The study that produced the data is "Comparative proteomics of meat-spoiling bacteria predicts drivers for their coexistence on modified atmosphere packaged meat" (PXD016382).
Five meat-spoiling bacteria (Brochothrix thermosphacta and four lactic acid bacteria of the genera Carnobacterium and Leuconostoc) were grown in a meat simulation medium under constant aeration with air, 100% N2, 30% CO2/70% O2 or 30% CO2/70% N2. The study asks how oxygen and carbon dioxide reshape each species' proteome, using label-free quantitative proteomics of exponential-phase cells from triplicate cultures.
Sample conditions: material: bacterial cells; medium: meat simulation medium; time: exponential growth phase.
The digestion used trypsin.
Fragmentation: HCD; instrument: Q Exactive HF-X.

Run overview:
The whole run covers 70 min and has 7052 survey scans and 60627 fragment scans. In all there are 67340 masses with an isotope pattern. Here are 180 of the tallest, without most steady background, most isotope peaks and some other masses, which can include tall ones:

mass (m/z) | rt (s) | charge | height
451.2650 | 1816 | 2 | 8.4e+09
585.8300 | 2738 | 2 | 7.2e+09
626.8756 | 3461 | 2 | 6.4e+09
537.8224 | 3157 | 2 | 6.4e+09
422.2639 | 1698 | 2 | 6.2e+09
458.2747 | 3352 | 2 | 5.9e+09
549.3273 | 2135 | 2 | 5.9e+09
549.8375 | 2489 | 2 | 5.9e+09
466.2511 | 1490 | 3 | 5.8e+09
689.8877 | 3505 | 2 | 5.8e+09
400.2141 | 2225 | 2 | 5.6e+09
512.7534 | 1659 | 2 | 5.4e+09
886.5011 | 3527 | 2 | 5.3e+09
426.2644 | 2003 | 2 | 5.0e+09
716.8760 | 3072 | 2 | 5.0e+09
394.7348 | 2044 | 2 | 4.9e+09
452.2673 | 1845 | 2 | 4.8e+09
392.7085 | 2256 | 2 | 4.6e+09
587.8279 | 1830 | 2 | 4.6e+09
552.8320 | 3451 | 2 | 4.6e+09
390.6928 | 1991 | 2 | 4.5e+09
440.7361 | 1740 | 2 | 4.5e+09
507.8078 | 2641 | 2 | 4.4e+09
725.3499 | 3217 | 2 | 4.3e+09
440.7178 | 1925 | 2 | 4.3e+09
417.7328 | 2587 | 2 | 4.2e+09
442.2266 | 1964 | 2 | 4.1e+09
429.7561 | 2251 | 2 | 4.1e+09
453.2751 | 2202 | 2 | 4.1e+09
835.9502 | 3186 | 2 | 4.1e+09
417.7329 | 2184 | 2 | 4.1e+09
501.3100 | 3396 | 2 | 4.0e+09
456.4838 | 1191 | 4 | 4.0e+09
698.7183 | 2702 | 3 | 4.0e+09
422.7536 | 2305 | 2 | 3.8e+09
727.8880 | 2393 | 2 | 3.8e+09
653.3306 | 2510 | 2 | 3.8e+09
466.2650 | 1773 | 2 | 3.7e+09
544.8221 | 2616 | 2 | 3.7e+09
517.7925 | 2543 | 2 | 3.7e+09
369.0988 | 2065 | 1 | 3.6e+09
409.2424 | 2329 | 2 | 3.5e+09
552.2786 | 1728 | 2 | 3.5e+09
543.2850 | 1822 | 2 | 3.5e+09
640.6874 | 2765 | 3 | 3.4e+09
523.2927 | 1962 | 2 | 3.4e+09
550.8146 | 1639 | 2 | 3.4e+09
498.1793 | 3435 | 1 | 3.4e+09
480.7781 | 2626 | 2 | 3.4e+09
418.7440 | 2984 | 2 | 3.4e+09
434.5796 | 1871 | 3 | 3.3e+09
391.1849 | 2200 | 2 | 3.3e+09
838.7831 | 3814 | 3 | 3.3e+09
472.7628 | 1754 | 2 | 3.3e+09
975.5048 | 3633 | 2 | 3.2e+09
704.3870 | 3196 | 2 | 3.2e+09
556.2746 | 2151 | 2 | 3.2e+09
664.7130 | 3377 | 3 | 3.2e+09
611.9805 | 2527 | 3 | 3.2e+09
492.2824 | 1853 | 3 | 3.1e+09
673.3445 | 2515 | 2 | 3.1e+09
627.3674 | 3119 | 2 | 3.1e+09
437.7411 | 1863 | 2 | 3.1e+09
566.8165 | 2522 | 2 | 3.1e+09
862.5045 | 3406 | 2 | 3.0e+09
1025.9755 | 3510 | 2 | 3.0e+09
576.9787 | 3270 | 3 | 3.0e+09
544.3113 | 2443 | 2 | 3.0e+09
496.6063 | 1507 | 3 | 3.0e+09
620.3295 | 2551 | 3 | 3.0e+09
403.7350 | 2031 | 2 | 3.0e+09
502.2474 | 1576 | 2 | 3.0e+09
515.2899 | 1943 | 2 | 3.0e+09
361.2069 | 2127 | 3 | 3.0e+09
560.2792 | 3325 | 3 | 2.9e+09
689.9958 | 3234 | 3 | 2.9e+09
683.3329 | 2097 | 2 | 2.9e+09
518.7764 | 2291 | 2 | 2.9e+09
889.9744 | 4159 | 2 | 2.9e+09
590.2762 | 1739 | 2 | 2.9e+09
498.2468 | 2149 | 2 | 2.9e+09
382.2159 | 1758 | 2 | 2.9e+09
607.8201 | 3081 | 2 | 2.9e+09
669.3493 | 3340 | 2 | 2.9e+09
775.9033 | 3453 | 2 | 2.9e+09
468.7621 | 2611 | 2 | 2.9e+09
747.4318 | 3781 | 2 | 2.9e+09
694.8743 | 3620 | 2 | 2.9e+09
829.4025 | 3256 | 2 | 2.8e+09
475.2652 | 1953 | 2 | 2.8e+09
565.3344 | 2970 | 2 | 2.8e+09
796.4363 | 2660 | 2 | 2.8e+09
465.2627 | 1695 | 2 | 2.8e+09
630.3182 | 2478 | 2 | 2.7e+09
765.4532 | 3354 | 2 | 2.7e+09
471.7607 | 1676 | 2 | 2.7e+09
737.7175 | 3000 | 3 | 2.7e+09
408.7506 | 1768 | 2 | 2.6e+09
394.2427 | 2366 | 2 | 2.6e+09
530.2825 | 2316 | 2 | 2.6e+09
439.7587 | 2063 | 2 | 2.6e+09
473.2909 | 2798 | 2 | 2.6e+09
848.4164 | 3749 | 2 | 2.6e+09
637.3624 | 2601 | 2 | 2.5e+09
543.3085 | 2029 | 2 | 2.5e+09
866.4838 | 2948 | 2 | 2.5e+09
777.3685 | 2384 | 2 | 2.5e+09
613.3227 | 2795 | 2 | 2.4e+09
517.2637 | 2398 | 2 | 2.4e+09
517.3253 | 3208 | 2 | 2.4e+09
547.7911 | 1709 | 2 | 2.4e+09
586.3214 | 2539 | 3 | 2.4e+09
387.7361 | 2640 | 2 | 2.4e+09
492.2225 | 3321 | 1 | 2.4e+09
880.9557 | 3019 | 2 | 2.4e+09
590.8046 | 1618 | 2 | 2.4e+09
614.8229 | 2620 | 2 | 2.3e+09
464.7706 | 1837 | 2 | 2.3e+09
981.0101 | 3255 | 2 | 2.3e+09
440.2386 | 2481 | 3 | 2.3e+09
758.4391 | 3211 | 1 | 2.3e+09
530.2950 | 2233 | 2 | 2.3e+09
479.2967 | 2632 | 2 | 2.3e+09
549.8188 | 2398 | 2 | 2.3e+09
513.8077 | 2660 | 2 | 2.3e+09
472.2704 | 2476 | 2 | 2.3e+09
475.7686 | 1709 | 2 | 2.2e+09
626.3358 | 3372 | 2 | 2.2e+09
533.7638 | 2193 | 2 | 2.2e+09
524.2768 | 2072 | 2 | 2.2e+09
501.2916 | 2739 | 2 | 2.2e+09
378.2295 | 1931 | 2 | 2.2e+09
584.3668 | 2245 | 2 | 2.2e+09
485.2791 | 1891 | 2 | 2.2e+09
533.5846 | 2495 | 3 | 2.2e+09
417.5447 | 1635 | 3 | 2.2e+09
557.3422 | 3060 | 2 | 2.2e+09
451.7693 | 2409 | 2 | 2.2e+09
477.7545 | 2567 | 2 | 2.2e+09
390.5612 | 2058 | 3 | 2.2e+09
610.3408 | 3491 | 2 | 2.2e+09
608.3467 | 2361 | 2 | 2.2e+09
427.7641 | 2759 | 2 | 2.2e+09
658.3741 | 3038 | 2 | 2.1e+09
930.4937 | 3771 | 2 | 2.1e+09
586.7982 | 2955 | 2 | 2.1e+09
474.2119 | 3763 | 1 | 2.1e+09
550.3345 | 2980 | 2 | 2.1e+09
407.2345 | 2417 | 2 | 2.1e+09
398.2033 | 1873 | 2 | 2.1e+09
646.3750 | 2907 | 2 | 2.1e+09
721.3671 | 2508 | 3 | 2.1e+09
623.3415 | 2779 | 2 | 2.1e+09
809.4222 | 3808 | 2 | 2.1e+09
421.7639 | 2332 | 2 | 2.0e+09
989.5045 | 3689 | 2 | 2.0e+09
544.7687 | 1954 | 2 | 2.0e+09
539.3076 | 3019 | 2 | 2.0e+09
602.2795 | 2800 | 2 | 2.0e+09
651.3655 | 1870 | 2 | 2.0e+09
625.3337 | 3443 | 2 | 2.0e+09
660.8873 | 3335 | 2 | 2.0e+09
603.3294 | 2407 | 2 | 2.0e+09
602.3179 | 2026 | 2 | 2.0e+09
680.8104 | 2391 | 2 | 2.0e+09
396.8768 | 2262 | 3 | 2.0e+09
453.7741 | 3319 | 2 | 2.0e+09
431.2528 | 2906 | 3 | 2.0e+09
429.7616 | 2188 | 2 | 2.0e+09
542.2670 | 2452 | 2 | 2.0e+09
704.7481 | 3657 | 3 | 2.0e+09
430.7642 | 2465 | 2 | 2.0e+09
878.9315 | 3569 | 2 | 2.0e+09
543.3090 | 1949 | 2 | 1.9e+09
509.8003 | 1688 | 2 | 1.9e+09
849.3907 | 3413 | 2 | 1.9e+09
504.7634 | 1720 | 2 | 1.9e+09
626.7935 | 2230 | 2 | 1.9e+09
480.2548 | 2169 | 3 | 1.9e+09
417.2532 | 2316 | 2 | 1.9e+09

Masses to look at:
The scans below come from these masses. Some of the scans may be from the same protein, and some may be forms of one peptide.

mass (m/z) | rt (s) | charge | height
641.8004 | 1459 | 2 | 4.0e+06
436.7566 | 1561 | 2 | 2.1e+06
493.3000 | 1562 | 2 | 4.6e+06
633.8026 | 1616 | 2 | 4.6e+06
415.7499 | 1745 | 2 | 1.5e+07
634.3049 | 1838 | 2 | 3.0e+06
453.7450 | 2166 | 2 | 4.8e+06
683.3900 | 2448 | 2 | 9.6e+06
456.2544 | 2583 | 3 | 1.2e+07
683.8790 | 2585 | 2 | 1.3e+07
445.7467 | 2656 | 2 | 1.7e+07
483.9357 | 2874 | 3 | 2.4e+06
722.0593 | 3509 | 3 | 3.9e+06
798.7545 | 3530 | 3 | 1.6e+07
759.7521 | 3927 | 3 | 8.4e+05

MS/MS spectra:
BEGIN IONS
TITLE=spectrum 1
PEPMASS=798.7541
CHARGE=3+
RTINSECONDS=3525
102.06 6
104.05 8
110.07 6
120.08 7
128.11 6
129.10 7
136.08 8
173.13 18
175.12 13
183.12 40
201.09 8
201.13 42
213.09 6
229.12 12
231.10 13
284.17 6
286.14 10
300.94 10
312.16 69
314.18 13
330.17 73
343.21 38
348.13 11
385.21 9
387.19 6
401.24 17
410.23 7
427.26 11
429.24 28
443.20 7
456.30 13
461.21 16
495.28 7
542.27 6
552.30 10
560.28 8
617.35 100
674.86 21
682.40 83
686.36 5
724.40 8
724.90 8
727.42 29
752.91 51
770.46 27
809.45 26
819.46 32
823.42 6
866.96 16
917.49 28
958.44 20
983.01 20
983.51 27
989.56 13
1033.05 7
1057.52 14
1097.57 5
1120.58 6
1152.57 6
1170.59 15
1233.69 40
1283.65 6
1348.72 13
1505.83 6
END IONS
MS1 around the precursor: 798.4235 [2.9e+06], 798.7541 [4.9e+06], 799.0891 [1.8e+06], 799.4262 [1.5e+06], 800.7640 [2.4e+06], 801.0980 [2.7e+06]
Matched peaks: 617.35 y11++; 682.40 y6; 330.17 b3; 312.16 b3-H2O; 752.91 y14++; 201.13 b2; 183.12 b2-H2O; 1233.69 y11; 343.21 y3; 819.46 y7; 917.49 y17++; 429.24 b4; 983.51 y18++ 13C; 809.45 y15++; 674.86 y12++; 983.01 y18++; 173.13 a2; 401.24 a4; 866.96 y16++; 461.21 int TEVM; 989.56 y9; 1348.72 y12; 456.30 y4; 175.12 y1; 229.12 int EV; 348.13 int MTD; 552.30 int PFGLH; 286.14 int DLG; 385.21 int DLGV; 724.90 y13++ 13C; 560.28 b5; 104.05 imm M; 724.40 y13++; 120.08 imm F; 495.28 y9++; 410.23 y7++; 102.06 imm E; 387.19 int TDLG; 110.07 imm H; 213.09 int DP; 542.27 b5-H2O
Suggested sequence: VTEVMTDLGVDPFGLHPEIPAR as its M+1 isotope [high, 99%]
Protein: Probable cell division protein WhiA (whiA, A0AB35FY62)

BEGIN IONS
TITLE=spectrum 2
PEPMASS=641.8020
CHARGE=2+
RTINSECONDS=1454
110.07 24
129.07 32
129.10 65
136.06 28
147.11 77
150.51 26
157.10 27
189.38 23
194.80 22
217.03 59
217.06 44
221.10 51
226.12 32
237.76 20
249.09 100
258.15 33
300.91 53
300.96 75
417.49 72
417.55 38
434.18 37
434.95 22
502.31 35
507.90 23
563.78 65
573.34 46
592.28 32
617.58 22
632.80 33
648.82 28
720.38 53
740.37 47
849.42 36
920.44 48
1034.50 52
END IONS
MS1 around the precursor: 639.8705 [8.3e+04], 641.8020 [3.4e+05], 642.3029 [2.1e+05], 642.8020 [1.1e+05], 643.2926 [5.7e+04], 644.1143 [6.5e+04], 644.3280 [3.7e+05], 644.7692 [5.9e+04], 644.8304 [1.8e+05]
Matched peaks: 249.09 b2; 147.11 y1; 129.10 y1-H2O; 720.38 y6; 1034.50 y9; 221.10 a2; 920.44 y8; 573.34 y5; 434.18 b4; 849.42 y7; 502.31 y4; 258.15 y2-NH3; 632.80 parent-H2O++
Suggested sequence: M(ox)TNAEM(ox)ANIQK [high, 99%]
Protein: Probable cell division protein WhiA (whiA, A0AB35FY62)

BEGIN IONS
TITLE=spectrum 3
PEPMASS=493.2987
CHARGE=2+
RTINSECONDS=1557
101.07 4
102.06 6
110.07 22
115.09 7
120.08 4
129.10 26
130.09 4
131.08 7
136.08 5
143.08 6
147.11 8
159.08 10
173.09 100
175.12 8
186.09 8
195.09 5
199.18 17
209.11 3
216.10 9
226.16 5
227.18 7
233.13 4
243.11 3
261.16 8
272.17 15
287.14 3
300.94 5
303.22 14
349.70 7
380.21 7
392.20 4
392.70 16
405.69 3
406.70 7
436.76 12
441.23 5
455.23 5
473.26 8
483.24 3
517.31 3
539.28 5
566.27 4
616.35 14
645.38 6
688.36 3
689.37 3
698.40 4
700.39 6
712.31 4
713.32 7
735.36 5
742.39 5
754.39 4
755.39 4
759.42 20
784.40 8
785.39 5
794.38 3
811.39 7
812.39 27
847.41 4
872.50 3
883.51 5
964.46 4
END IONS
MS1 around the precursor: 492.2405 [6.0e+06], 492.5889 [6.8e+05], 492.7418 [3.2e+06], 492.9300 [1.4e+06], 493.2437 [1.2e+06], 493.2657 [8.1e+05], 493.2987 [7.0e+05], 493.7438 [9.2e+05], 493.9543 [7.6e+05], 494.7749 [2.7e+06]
Matched peaks: 759.42 y6; 199.18 a2; 303.22 y2; 436.76 y7++; 175.12 y1; 227.18 b2; 380.21 y6++; 645.38 y5; 742.39 y6-NH3; 101.07 imm Q; 517.31 y4; 872.50 y7
Suggested sequence: ILNQVDKR [high, 99%]
Protein: Probable cell division protein WhiA (whiA, A0AB35FY62)

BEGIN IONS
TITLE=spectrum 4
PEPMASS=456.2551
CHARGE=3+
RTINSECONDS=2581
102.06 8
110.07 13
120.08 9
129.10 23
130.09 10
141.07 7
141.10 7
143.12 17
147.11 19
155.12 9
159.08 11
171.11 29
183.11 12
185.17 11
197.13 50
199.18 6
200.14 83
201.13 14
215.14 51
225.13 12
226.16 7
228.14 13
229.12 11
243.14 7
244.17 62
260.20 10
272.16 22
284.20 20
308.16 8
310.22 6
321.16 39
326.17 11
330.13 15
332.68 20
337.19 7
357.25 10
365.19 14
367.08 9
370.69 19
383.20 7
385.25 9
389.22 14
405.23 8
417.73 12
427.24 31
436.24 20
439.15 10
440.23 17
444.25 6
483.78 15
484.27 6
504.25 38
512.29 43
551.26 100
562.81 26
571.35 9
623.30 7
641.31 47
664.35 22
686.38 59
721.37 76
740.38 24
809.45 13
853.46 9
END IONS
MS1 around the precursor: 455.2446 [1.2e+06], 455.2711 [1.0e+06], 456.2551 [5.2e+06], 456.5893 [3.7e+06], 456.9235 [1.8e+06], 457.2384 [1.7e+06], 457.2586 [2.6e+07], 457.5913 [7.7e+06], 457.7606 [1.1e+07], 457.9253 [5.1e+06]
Matched peaks: 200.14 y2-H2O; 215.14 a2; 641.31 y6; 512.29 y10++; 321.16 y6++; 504.25 y5; 427.24 y8++; 562.81 y11++; 740.38 y7; 129.10 y1-H2O; 272.16 int LTG; 284.20 int GLL; 147.11 y1; 370.69 y7++; 483.78 y9++; 389.22 y4; 201.13 y2-NH3; 110.07 imm H; 225.13 b2-H2O; 326.17 b3-H2O; 130.09 y1-NH3; 853.46 y8; 385.25 int LTGL; 102.06 a1; 383.20 b4-H2O; 243.14 b2
Suggested sequence: ELTGLLVHN(deam)GNAK [high, 99%]
Protein: Probable cell division protein WhiA (whiA, A0AB35FY62)

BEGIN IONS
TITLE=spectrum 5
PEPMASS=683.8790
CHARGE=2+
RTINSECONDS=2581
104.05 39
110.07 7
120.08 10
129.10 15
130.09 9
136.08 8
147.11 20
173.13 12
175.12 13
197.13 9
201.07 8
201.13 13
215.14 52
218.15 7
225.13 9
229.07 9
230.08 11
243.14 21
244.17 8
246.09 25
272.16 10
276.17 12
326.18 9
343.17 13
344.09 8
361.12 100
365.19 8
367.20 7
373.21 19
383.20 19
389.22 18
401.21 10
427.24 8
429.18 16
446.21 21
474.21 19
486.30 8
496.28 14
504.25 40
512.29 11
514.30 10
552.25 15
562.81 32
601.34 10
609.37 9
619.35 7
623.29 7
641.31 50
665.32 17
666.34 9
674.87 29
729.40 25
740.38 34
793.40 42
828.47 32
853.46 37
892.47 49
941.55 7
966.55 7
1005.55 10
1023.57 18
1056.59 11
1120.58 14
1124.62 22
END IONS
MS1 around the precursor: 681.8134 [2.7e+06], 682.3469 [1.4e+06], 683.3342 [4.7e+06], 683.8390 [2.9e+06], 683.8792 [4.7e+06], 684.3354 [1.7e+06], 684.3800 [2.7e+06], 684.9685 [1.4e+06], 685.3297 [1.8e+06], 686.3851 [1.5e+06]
Same neutral mass as scan 4, in a different charge state and at about the same time. Recurring here: scan 4's y4, y5, y6, y7, y8, y8++, y10++ and y11++.
Matched peaks: 215.14 a2; 641.31 y6; 504.25 y5; 853.46 y8; 740.38 y7; 562.81 y11++; 674.87 parent-H2O++; 1124.62 y11; 243.14 b2; 147.11 y1; 383.20 b4-H2O; 373.21 a4; 1023.57 y10; 389.22 y4; 129.10 y1-H2O; 496.28 b5-H2O; 201.13 y2-NH3; 512.29 y10++; 272.16 int LTG; 514.30 b5; 401.21 b4; 326.18 b3-H2O; 130.09 y1-NH3; 609.37 b6-H2O; 225.13 b2-H2O; 427.24 y8++; 486.30 a5; 619.35 y12++; 966.55 y9; 218.15 y2; 110.07 imm H
Suggested sequence: ELTGLLVHN(deam)GNAK [high, 99%]
Protein: Probable cell division protein WhiA (whiA, A0AB35FY62)

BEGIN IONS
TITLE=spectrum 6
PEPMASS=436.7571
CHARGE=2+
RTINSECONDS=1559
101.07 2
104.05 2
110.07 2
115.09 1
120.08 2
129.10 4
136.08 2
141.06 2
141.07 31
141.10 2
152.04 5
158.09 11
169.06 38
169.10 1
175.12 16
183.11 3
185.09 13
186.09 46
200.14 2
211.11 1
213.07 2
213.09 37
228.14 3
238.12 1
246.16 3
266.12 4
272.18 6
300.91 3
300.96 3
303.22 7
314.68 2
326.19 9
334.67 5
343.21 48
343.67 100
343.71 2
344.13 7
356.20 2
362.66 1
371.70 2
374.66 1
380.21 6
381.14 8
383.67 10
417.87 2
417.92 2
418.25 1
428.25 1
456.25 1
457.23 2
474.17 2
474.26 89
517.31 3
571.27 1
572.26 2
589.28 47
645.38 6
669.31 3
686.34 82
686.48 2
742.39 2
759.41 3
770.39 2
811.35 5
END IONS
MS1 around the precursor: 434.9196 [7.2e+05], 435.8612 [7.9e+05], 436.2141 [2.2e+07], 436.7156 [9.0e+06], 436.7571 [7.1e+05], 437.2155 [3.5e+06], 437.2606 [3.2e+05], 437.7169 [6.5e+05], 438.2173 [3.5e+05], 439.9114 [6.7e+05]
Against scan 3, this peptide measures about 113.08 Da lighter. The two peak together, so the shorter may have broken off the longer in the ion source. Recurring here: scan 3's y1, y2, y4, y5, y6 and y6++.
Matched peaks: 175.12 y1; 158.09 y1-NH3; 303.22 y2; 380.21 y6++; 645.38 y5; 228.14 b2; 517.31 y4; 759.41 y6; 101.07 imm Q; 371.70 y6-NH3++; 742.39 y6-NH3; 356.20 b3; 200.14 a2; 314.68 y5-NH3++; 418.25 y3; 428.25 parent-NH3++; 211.11 b2-NH3
Suggested sequence: LNQVDKR [fairly high, 85%]; or anything else [very low, 15%]
Protein: Probable cell division protein WhiA (whiA, A0AB35FY62)

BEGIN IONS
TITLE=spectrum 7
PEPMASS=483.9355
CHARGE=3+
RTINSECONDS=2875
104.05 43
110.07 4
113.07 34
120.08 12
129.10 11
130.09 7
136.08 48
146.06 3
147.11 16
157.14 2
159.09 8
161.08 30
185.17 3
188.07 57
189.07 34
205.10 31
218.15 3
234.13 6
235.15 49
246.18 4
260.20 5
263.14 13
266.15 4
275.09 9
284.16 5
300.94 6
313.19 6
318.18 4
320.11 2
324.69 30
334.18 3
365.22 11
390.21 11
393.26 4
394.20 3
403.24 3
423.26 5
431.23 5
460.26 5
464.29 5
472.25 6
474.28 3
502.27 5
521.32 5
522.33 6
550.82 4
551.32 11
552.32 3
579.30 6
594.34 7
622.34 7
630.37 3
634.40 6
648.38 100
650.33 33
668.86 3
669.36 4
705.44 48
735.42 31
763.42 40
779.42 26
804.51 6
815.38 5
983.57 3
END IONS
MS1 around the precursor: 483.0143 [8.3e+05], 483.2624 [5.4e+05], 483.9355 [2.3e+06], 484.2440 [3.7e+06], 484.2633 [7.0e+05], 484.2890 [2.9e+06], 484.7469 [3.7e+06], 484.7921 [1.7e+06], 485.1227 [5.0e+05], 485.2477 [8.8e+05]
Matched peaks: 136.08 imm Y; 147.11 y1; 120.08 imm F; 129.10 y1-H2O; 130.09 y1-NH3; 522.33 y4; 815.38 b8; 423.26 y3; 260.20 y2; 669.36 y12++ 13C; 110.07 imm H; 668.86 y12++; 983.57 y9
Suggested sequence: ITDHSGGFIVYIK [fairly high, 90%]
Protein: Probable cell division protein WhiA (whiA, A0AB35FY62)
Further peaks fit a co-eluting peptide: YVAIQFVK (2+, m/z 484.29): 246.18 y2; 263.14 b2; 334.18 b3; 393.26 y3; 521.32 y4; 705.44 y6; 804.51 y7

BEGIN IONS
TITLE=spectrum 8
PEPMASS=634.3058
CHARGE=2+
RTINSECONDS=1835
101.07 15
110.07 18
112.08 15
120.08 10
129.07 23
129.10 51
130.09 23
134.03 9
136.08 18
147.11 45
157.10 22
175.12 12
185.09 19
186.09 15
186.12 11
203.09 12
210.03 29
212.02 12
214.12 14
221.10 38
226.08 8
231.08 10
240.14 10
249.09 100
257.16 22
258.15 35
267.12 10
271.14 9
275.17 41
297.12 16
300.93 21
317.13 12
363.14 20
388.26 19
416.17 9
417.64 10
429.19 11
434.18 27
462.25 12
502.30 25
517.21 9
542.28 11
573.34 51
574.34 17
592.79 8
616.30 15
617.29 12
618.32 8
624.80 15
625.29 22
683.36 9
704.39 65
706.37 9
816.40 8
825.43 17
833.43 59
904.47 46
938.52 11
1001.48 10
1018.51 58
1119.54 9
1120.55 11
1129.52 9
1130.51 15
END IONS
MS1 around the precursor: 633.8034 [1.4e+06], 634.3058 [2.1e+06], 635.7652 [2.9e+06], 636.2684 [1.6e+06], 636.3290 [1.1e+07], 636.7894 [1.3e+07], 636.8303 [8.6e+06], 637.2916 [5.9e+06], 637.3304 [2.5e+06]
Matched peaks: 249.09 b2; 704.39 y6; 833.43 y7; 1018.51 y9; 129.10 y1-H2O; 573.34 y5; 904.47 y8; 147.11 y1; 275.17 y2; 221.10 a2; 258.15 y2-NH3; 434.18 b4; 502.30 y4; 130.09 y1-NH3; 625.29 parent-NH3++; 257.16 y2-H2O; 363.14 b3; 185.09 b2-CH4SO; 388.26 y3; 101.07 imm Q; 186.09 int NA; 624.80 parent-H2O++; 203.09 int MA; 231.08 b2-H2O; 1001.48 y9-NH3; 416.17 b4-H2O; 816.40 y7-NH3
Suggested sequence: M(ox)TNAEMANIQK as its M+1 isotope [high, 99%]
Protein: Probable cell division protein WhiA (whiA, A0AB35FY62)

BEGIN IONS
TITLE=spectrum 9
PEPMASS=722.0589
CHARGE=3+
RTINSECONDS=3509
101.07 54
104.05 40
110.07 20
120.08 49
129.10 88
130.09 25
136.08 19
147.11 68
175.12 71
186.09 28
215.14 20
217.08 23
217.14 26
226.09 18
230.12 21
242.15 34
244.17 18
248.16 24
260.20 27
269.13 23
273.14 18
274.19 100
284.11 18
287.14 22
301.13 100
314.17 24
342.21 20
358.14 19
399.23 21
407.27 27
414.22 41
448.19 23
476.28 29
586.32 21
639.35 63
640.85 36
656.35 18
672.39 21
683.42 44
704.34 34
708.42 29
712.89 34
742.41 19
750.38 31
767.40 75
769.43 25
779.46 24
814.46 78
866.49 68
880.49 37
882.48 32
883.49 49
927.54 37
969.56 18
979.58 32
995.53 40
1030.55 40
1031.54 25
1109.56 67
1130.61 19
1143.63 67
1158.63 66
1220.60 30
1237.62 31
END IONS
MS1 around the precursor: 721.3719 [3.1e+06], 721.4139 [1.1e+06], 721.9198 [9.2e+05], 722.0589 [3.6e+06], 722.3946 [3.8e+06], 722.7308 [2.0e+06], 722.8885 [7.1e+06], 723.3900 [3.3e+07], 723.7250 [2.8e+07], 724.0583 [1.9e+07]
Matched peaks: 129.10 y1-H2O; 814.46 b7; 767.40 y6; 147.11 y1; 1109.56 y9; 639.35 y5; 101.07 imm Q; 683.42 b6; 995.53 y8; 104.05 imm M; 880.49 y7; 927.54 b8; 750.38 y6-NH3; 1237.62 y10; 1220.60 y10-NH3; 476.28 y4; 130.09 y1-NH3; 248.16 y2; 314.17 int ELA; 342.21 b6++; 358.14 int QND; 136.08 imm Y
Suggested sequence: IKELAQMIQNDIQYDLTK [high, 99%]
Protein: Probable cell division protein WhiA (whiA, A0AB35FY62)

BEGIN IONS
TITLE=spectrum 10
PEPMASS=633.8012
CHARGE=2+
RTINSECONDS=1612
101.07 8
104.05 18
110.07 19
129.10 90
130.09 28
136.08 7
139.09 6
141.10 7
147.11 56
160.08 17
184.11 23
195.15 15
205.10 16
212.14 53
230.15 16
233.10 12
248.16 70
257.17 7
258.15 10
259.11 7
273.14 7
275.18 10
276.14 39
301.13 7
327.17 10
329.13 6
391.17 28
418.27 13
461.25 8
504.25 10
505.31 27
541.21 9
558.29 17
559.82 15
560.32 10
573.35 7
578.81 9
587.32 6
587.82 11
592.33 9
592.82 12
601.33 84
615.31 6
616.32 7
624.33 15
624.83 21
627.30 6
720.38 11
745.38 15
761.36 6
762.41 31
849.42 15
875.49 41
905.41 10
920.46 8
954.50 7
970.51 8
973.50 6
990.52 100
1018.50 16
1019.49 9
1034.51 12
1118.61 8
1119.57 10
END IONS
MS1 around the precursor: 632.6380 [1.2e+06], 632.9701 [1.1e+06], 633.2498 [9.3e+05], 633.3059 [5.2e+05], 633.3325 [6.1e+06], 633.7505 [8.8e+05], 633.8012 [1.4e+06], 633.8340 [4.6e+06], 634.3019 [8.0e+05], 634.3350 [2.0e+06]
Relative to scan 2, this peptide measures about 16.00 Da lighter. Recurring here: that scan's y1, y5, y6, y7, y8 and y9. Moved by the same mass: that scan's b2 to 233.10.
Matched peaks: 129.10 y1-H2O; 147.11 y1; 130.09 y1-NH3; 104.05 imm M; 205.10 a2; 849.42 y7; 233.10 b2; 1034.51 y9; 720.38 y6; 258.15 y2-NH3; 275.18 y2; 970.51 y9-CH4SO; 920.46 y8; 101.07 imm Q; 573.35 y5; 257.17 y2-H2O; 329.13 b3-H2O
Suggested sequence: MTNAEM(ox)ANIQK [high, 99%]
Protein: Probable cell division protein WhiA (whiA, A0AB35FY62)
Further peaks fit a co-eluting peptide: M(ox)KDLQESGITK (2+, m/z 633.33): 248.16 y2; 276.14 b2; 391.17 b3; 418.27 y4; 504.25 b4; 505.31 y5; 761.36 b6; 762.41 y7; 875.49 y8; 905.41 b8; 990.52 y9; 1018.50 b9

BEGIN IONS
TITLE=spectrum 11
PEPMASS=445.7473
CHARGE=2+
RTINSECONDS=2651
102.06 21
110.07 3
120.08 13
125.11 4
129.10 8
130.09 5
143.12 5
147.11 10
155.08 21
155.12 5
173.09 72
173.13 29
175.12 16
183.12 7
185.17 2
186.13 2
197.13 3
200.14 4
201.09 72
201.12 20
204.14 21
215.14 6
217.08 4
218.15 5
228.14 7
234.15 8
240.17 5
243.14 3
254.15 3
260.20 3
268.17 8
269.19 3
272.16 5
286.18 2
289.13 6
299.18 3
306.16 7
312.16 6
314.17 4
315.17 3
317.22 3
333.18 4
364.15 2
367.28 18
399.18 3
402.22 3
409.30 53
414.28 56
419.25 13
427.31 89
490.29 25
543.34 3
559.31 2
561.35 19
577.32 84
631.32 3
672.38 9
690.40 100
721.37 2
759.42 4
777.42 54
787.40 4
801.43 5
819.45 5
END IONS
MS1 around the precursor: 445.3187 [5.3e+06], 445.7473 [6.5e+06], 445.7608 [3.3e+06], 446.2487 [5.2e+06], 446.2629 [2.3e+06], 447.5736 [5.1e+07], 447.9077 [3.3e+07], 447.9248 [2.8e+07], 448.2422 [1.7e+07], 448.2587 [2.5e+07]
Matched peaks: 690.40 y6; 577.32 y5; 173.09 a2; 201.09 b2; 173.13 int LS-CO; 490.29 y4; 102.06 imm E; 201.12 int LS; 175.12 y1; 419.25 y3; 306.16 y2; 183.12 int LS-H2O; 289.13 y2-NH3; 215.14 int EL-CO; 272.16 int LSA; 801.43 y7-H2O; 819.45 y7; 314.17 b3; 254.15 int LSA-H2O; 243.14 int EL; 402.22 y3-NH3; 559.31 y5-H2O; 286.18 a3
Suggested sequence: AELSALMR [high, 99%]
Protein: Probable cell division protein WhiA (whiA, A0AB35FY62)

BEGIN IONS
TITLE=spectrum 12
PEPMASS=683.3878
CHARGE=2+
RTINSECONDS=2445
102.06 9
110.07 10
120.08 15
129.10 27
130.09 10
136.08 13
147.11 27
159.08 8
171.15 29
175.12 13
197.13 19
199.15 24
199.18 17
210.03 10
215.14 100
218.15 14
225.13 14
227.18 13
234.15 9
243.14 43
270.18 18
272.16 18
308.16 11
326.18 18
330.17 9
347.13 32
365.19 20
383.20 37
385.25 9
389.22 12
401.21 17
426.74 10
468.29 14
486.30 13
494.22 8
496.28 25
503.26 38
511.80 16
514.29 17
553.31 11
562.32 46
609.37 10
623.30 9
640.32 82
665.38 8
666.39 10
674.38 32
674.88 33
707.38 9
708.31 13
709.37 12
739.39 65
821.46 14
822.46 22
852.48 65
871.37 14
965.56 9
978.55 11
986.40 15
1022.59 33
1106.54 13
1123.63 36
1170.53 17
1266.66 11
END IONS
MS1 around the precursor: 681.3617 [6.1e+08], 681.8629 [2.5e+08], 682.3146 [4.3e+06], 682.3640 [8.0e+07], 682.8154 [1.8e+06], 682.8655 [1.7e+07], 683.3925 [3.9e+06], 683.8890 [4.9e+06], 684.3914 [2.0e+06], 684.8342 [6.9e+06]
Against scan 5, this peptide measures about 0.98 Da lighter. The peaks in common include scan 5's b2, b4, b5, y1, y2 and y4. Moved by the same mass, divided by the ion's charge: scan 5's y5 to 503.26, y6 to 640.32, y7 to 739.39, y8 to 852.48, y8++ to 426.74.
Matched peaks: 215.14 a2; 640.32 y6; 739.39 y7; 852.48 y8; 562.32 y11++; 243.14 b2; 503.26 y5; 383.20 b4-H2O; 1123.63 y11; 674.88 parent-H2O++ 13C; 1022.59 y10; 674.38 parent-H2O++; 129.10 y1-H2O; 147.11 y1; 496.28 b5-H2O; 326.18 b3-H2O; 272.16 int LTG; 514.29 b5; 401.21 b4; 199.18 int LL-CO; 511.80 y10++; 225.13 b2-H2O; 218.15 y2; 227.18 int LL; 389.22 y4; 130.09 y1-NH3; 110.07 imm H; 426.74 y8++; 609.37 b6-H2O; 623.30 y6-NH3; 965.56 y9; 102.06 a1; 385.25 int LTGL; 159.08 int TG
Suggested sequence: ELTGLLVHNGNAK [high, 99%]
Protein: Probable cell division protein WhiA (whiA, A0AB35FY62)

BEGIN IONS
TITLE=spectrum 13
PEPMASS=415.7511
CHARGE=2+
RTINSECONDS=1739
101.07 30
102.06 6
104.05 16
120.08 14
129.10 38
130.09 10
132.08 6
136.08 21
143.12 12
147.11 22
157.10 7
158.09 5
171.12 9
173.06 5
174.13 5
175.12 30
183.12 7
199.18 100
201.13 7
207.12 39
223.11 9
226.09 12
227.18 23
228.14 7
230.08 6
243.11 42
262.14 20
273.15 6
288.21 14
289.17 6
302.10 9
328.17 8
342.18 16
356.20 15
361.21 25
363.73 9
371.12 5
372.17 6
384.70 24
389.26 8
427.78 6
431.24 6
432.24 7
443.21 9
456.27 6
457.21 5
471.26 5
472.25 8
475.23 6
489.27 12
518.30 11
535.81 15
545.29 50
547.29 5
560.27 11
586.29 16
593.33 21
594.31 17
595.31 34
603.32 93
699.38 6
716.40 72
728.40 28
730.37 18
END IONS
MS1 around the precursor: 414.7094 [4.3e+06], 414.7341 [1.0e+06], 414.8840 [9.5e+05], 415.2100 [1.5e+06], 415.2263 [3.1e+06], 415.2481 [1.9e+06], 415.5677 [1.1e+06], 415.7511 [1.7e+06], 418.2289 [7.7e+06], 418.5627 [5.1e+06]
Matched peaks: 199.18 a2; 603.32 y5; 716.40 y6; 129.10 y1-H2O; 101.07 imm Q; 361.21 y3; 227.18 b2; 147.11 y1; 262.14 y2; 586.29 y5-NH3; 342.18 int NQV; 356.20 int LNQ; 489.27 y4; 130.09 y1-NH3; 472.25 y4-NH3; 699.38 y6-NH3; 471.26 y4-H2O; 457.21 int NQVD
Suggested sequence: ILNQVDK as its M+1 isotope [high, 99%]
Protein: Probable cell division protein WhiA (whiA, A0AB35FY62)

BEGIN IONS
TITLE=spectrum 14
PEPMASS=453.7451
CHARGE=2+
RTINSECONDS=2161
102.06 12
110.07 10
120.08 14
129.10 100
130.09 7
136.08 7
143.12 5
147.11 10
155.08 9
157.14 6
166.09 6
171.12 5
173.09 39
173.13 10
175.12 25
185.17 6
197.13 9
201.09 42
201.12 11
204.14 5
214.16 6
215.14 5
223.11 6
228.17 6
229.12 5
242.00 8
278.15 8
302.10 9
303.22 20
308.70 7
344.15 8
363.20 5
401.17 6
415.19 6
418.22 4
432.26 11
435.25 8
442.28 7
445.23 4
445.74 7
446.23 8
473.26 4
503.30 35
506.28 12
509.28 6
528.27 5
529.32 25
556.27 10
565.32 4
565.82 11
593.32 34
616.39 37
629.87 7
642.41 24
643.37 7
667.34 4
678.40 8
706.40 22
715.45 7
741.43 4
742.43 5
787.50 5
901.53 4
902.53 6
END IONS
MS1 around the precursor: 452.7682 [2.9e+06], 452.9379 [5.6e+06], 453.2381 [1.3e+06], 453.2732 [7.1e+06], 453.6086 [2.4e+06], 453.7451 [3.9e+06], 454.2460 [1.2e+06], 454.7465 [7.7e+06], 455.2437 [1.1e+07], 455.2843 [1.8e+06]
Against scan 11, the neutral mass is about 16.00 Da heavier. Recurring here: that scan's b2 and y1. Moved by the same mass: that scan's y3 to 435.25, y4 to 506.28, y5 to 593.32, y6 to 706.40.
Matched peaks: 201.09 b2; 173.09 a2; 593.32 y5; 175.12 y1; 529.32 y5-CH4SO; 642.41 y6-CH4SO; 706.40 y6; 506.28 y4; 102.06 imm E; 435.25 y3; 442.28 y4-CH4SO; 418.22 y7++; 445.23 parent-NH3++
Suggested sequence: AELSALM(ox)R [high, 99%]
Protein: Probable cell division protein WhiA (whiA, A0AB35FY62)

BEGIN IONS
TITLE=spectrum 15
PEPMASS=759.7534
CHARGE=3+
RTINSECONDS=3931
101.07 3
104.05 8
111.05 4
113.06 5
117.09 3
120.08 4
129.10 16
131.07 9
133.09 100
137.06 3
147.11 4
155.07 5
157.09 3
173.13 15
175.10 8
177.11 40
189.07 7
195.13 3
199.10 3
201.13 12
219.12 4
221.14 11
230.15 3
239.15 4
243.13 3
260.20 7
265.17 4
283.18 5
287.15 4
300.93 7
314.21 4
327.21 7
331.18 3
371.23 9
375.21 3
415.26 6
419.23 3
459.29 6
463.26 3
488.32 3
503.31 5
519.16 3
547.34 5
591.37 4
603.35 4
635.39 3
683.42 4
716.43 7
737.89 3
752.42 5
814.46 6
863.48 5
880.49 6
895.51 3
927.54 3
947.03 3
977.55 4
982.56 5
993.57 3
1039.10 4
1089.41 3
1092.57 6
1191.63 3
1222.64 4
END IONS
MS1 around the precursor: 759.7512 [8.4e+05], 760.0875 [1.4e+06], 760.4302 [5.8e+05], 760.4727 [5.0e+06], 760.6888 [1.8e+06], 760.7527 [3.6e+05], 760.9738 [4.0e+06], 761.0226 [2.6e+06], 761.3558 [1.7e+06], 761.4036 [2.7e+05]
Against scan 9, the neutral mass is about 113.08 Da heavier. Shared peaks include that scan's b6, b7 and b8. Shifted by that mass: scan 9's y1 to 260.20 (y2 here), y5 to 752.42 (y6 here), y6 to 880.49 (y7 here), y7 to 993.57 (y8 here), y9 to 1222.64 (y10 here).
Matched peaks: 177.11 b3-H2O++; 371.23 b3; 104.05 imm M; 260.20 y2; 880.49 y7; 814.46 b7; 752.42 y6; 1222.64 y10; 683.42 b6; 927.54 b8; 101.07 imm Q; 993.57 y8
Suggested sequence: IKELAQMIQNDIQYDLTKL [high, 99%]
Protein: Probable cell division protein WhiA (whiA, A0AB35FY62)

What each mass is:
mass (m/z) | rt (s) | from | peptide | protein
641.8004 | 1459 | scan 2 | M(ox)TNAEM(ox)ANIQK | whiA
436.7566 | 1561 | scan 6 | LNQVDKR | whiA
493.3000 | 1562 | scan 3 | ILNQVDKR | whiA
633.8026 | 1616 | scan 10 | MTNAEM(ox)ANIQK | whiA
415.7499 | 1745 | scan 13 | ILNQVDK as its M+1 isotope | whiA
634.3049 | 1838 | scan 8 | M(ox)TNAEMANIQK as its M+1 isotope | whiA
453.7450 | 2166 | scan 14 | AELSALM(ox)R | whiA
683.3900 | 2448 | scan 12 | ELTGLLVHNGNAK | whiA
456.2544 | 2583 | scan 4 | ELTGLLVHN(deam)GNAK | whiA
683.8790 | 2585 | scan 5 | ELTGLLVHN(deam)GNAK | whiA
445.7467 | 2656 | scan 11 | AELSALMR | whiA
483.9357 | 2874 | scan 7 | ITDHSGGFIVYIK | whiA
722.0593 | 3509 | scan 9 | IKELAQMIQNDIQYDLTK | whiA
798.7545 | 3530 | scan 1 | VTEVMTDLGVDPFGLHPEIPAR as its M+1 isotope | whiA
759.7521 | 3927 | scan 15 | IKELAQMIQNDIQYDLTKL | whiA

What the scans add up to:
- Scans 1, 2, 3, 4, 5, 6, 7, 8, 9, 10, 11, 12, 13, 14 and 15: 10 peptides of Probable cell division protein WhiA (whiA, A0AB35FY62). These scans cover residues 10-30, 93-122, 172-184, 221-231 and 296-314 of its 314 residues.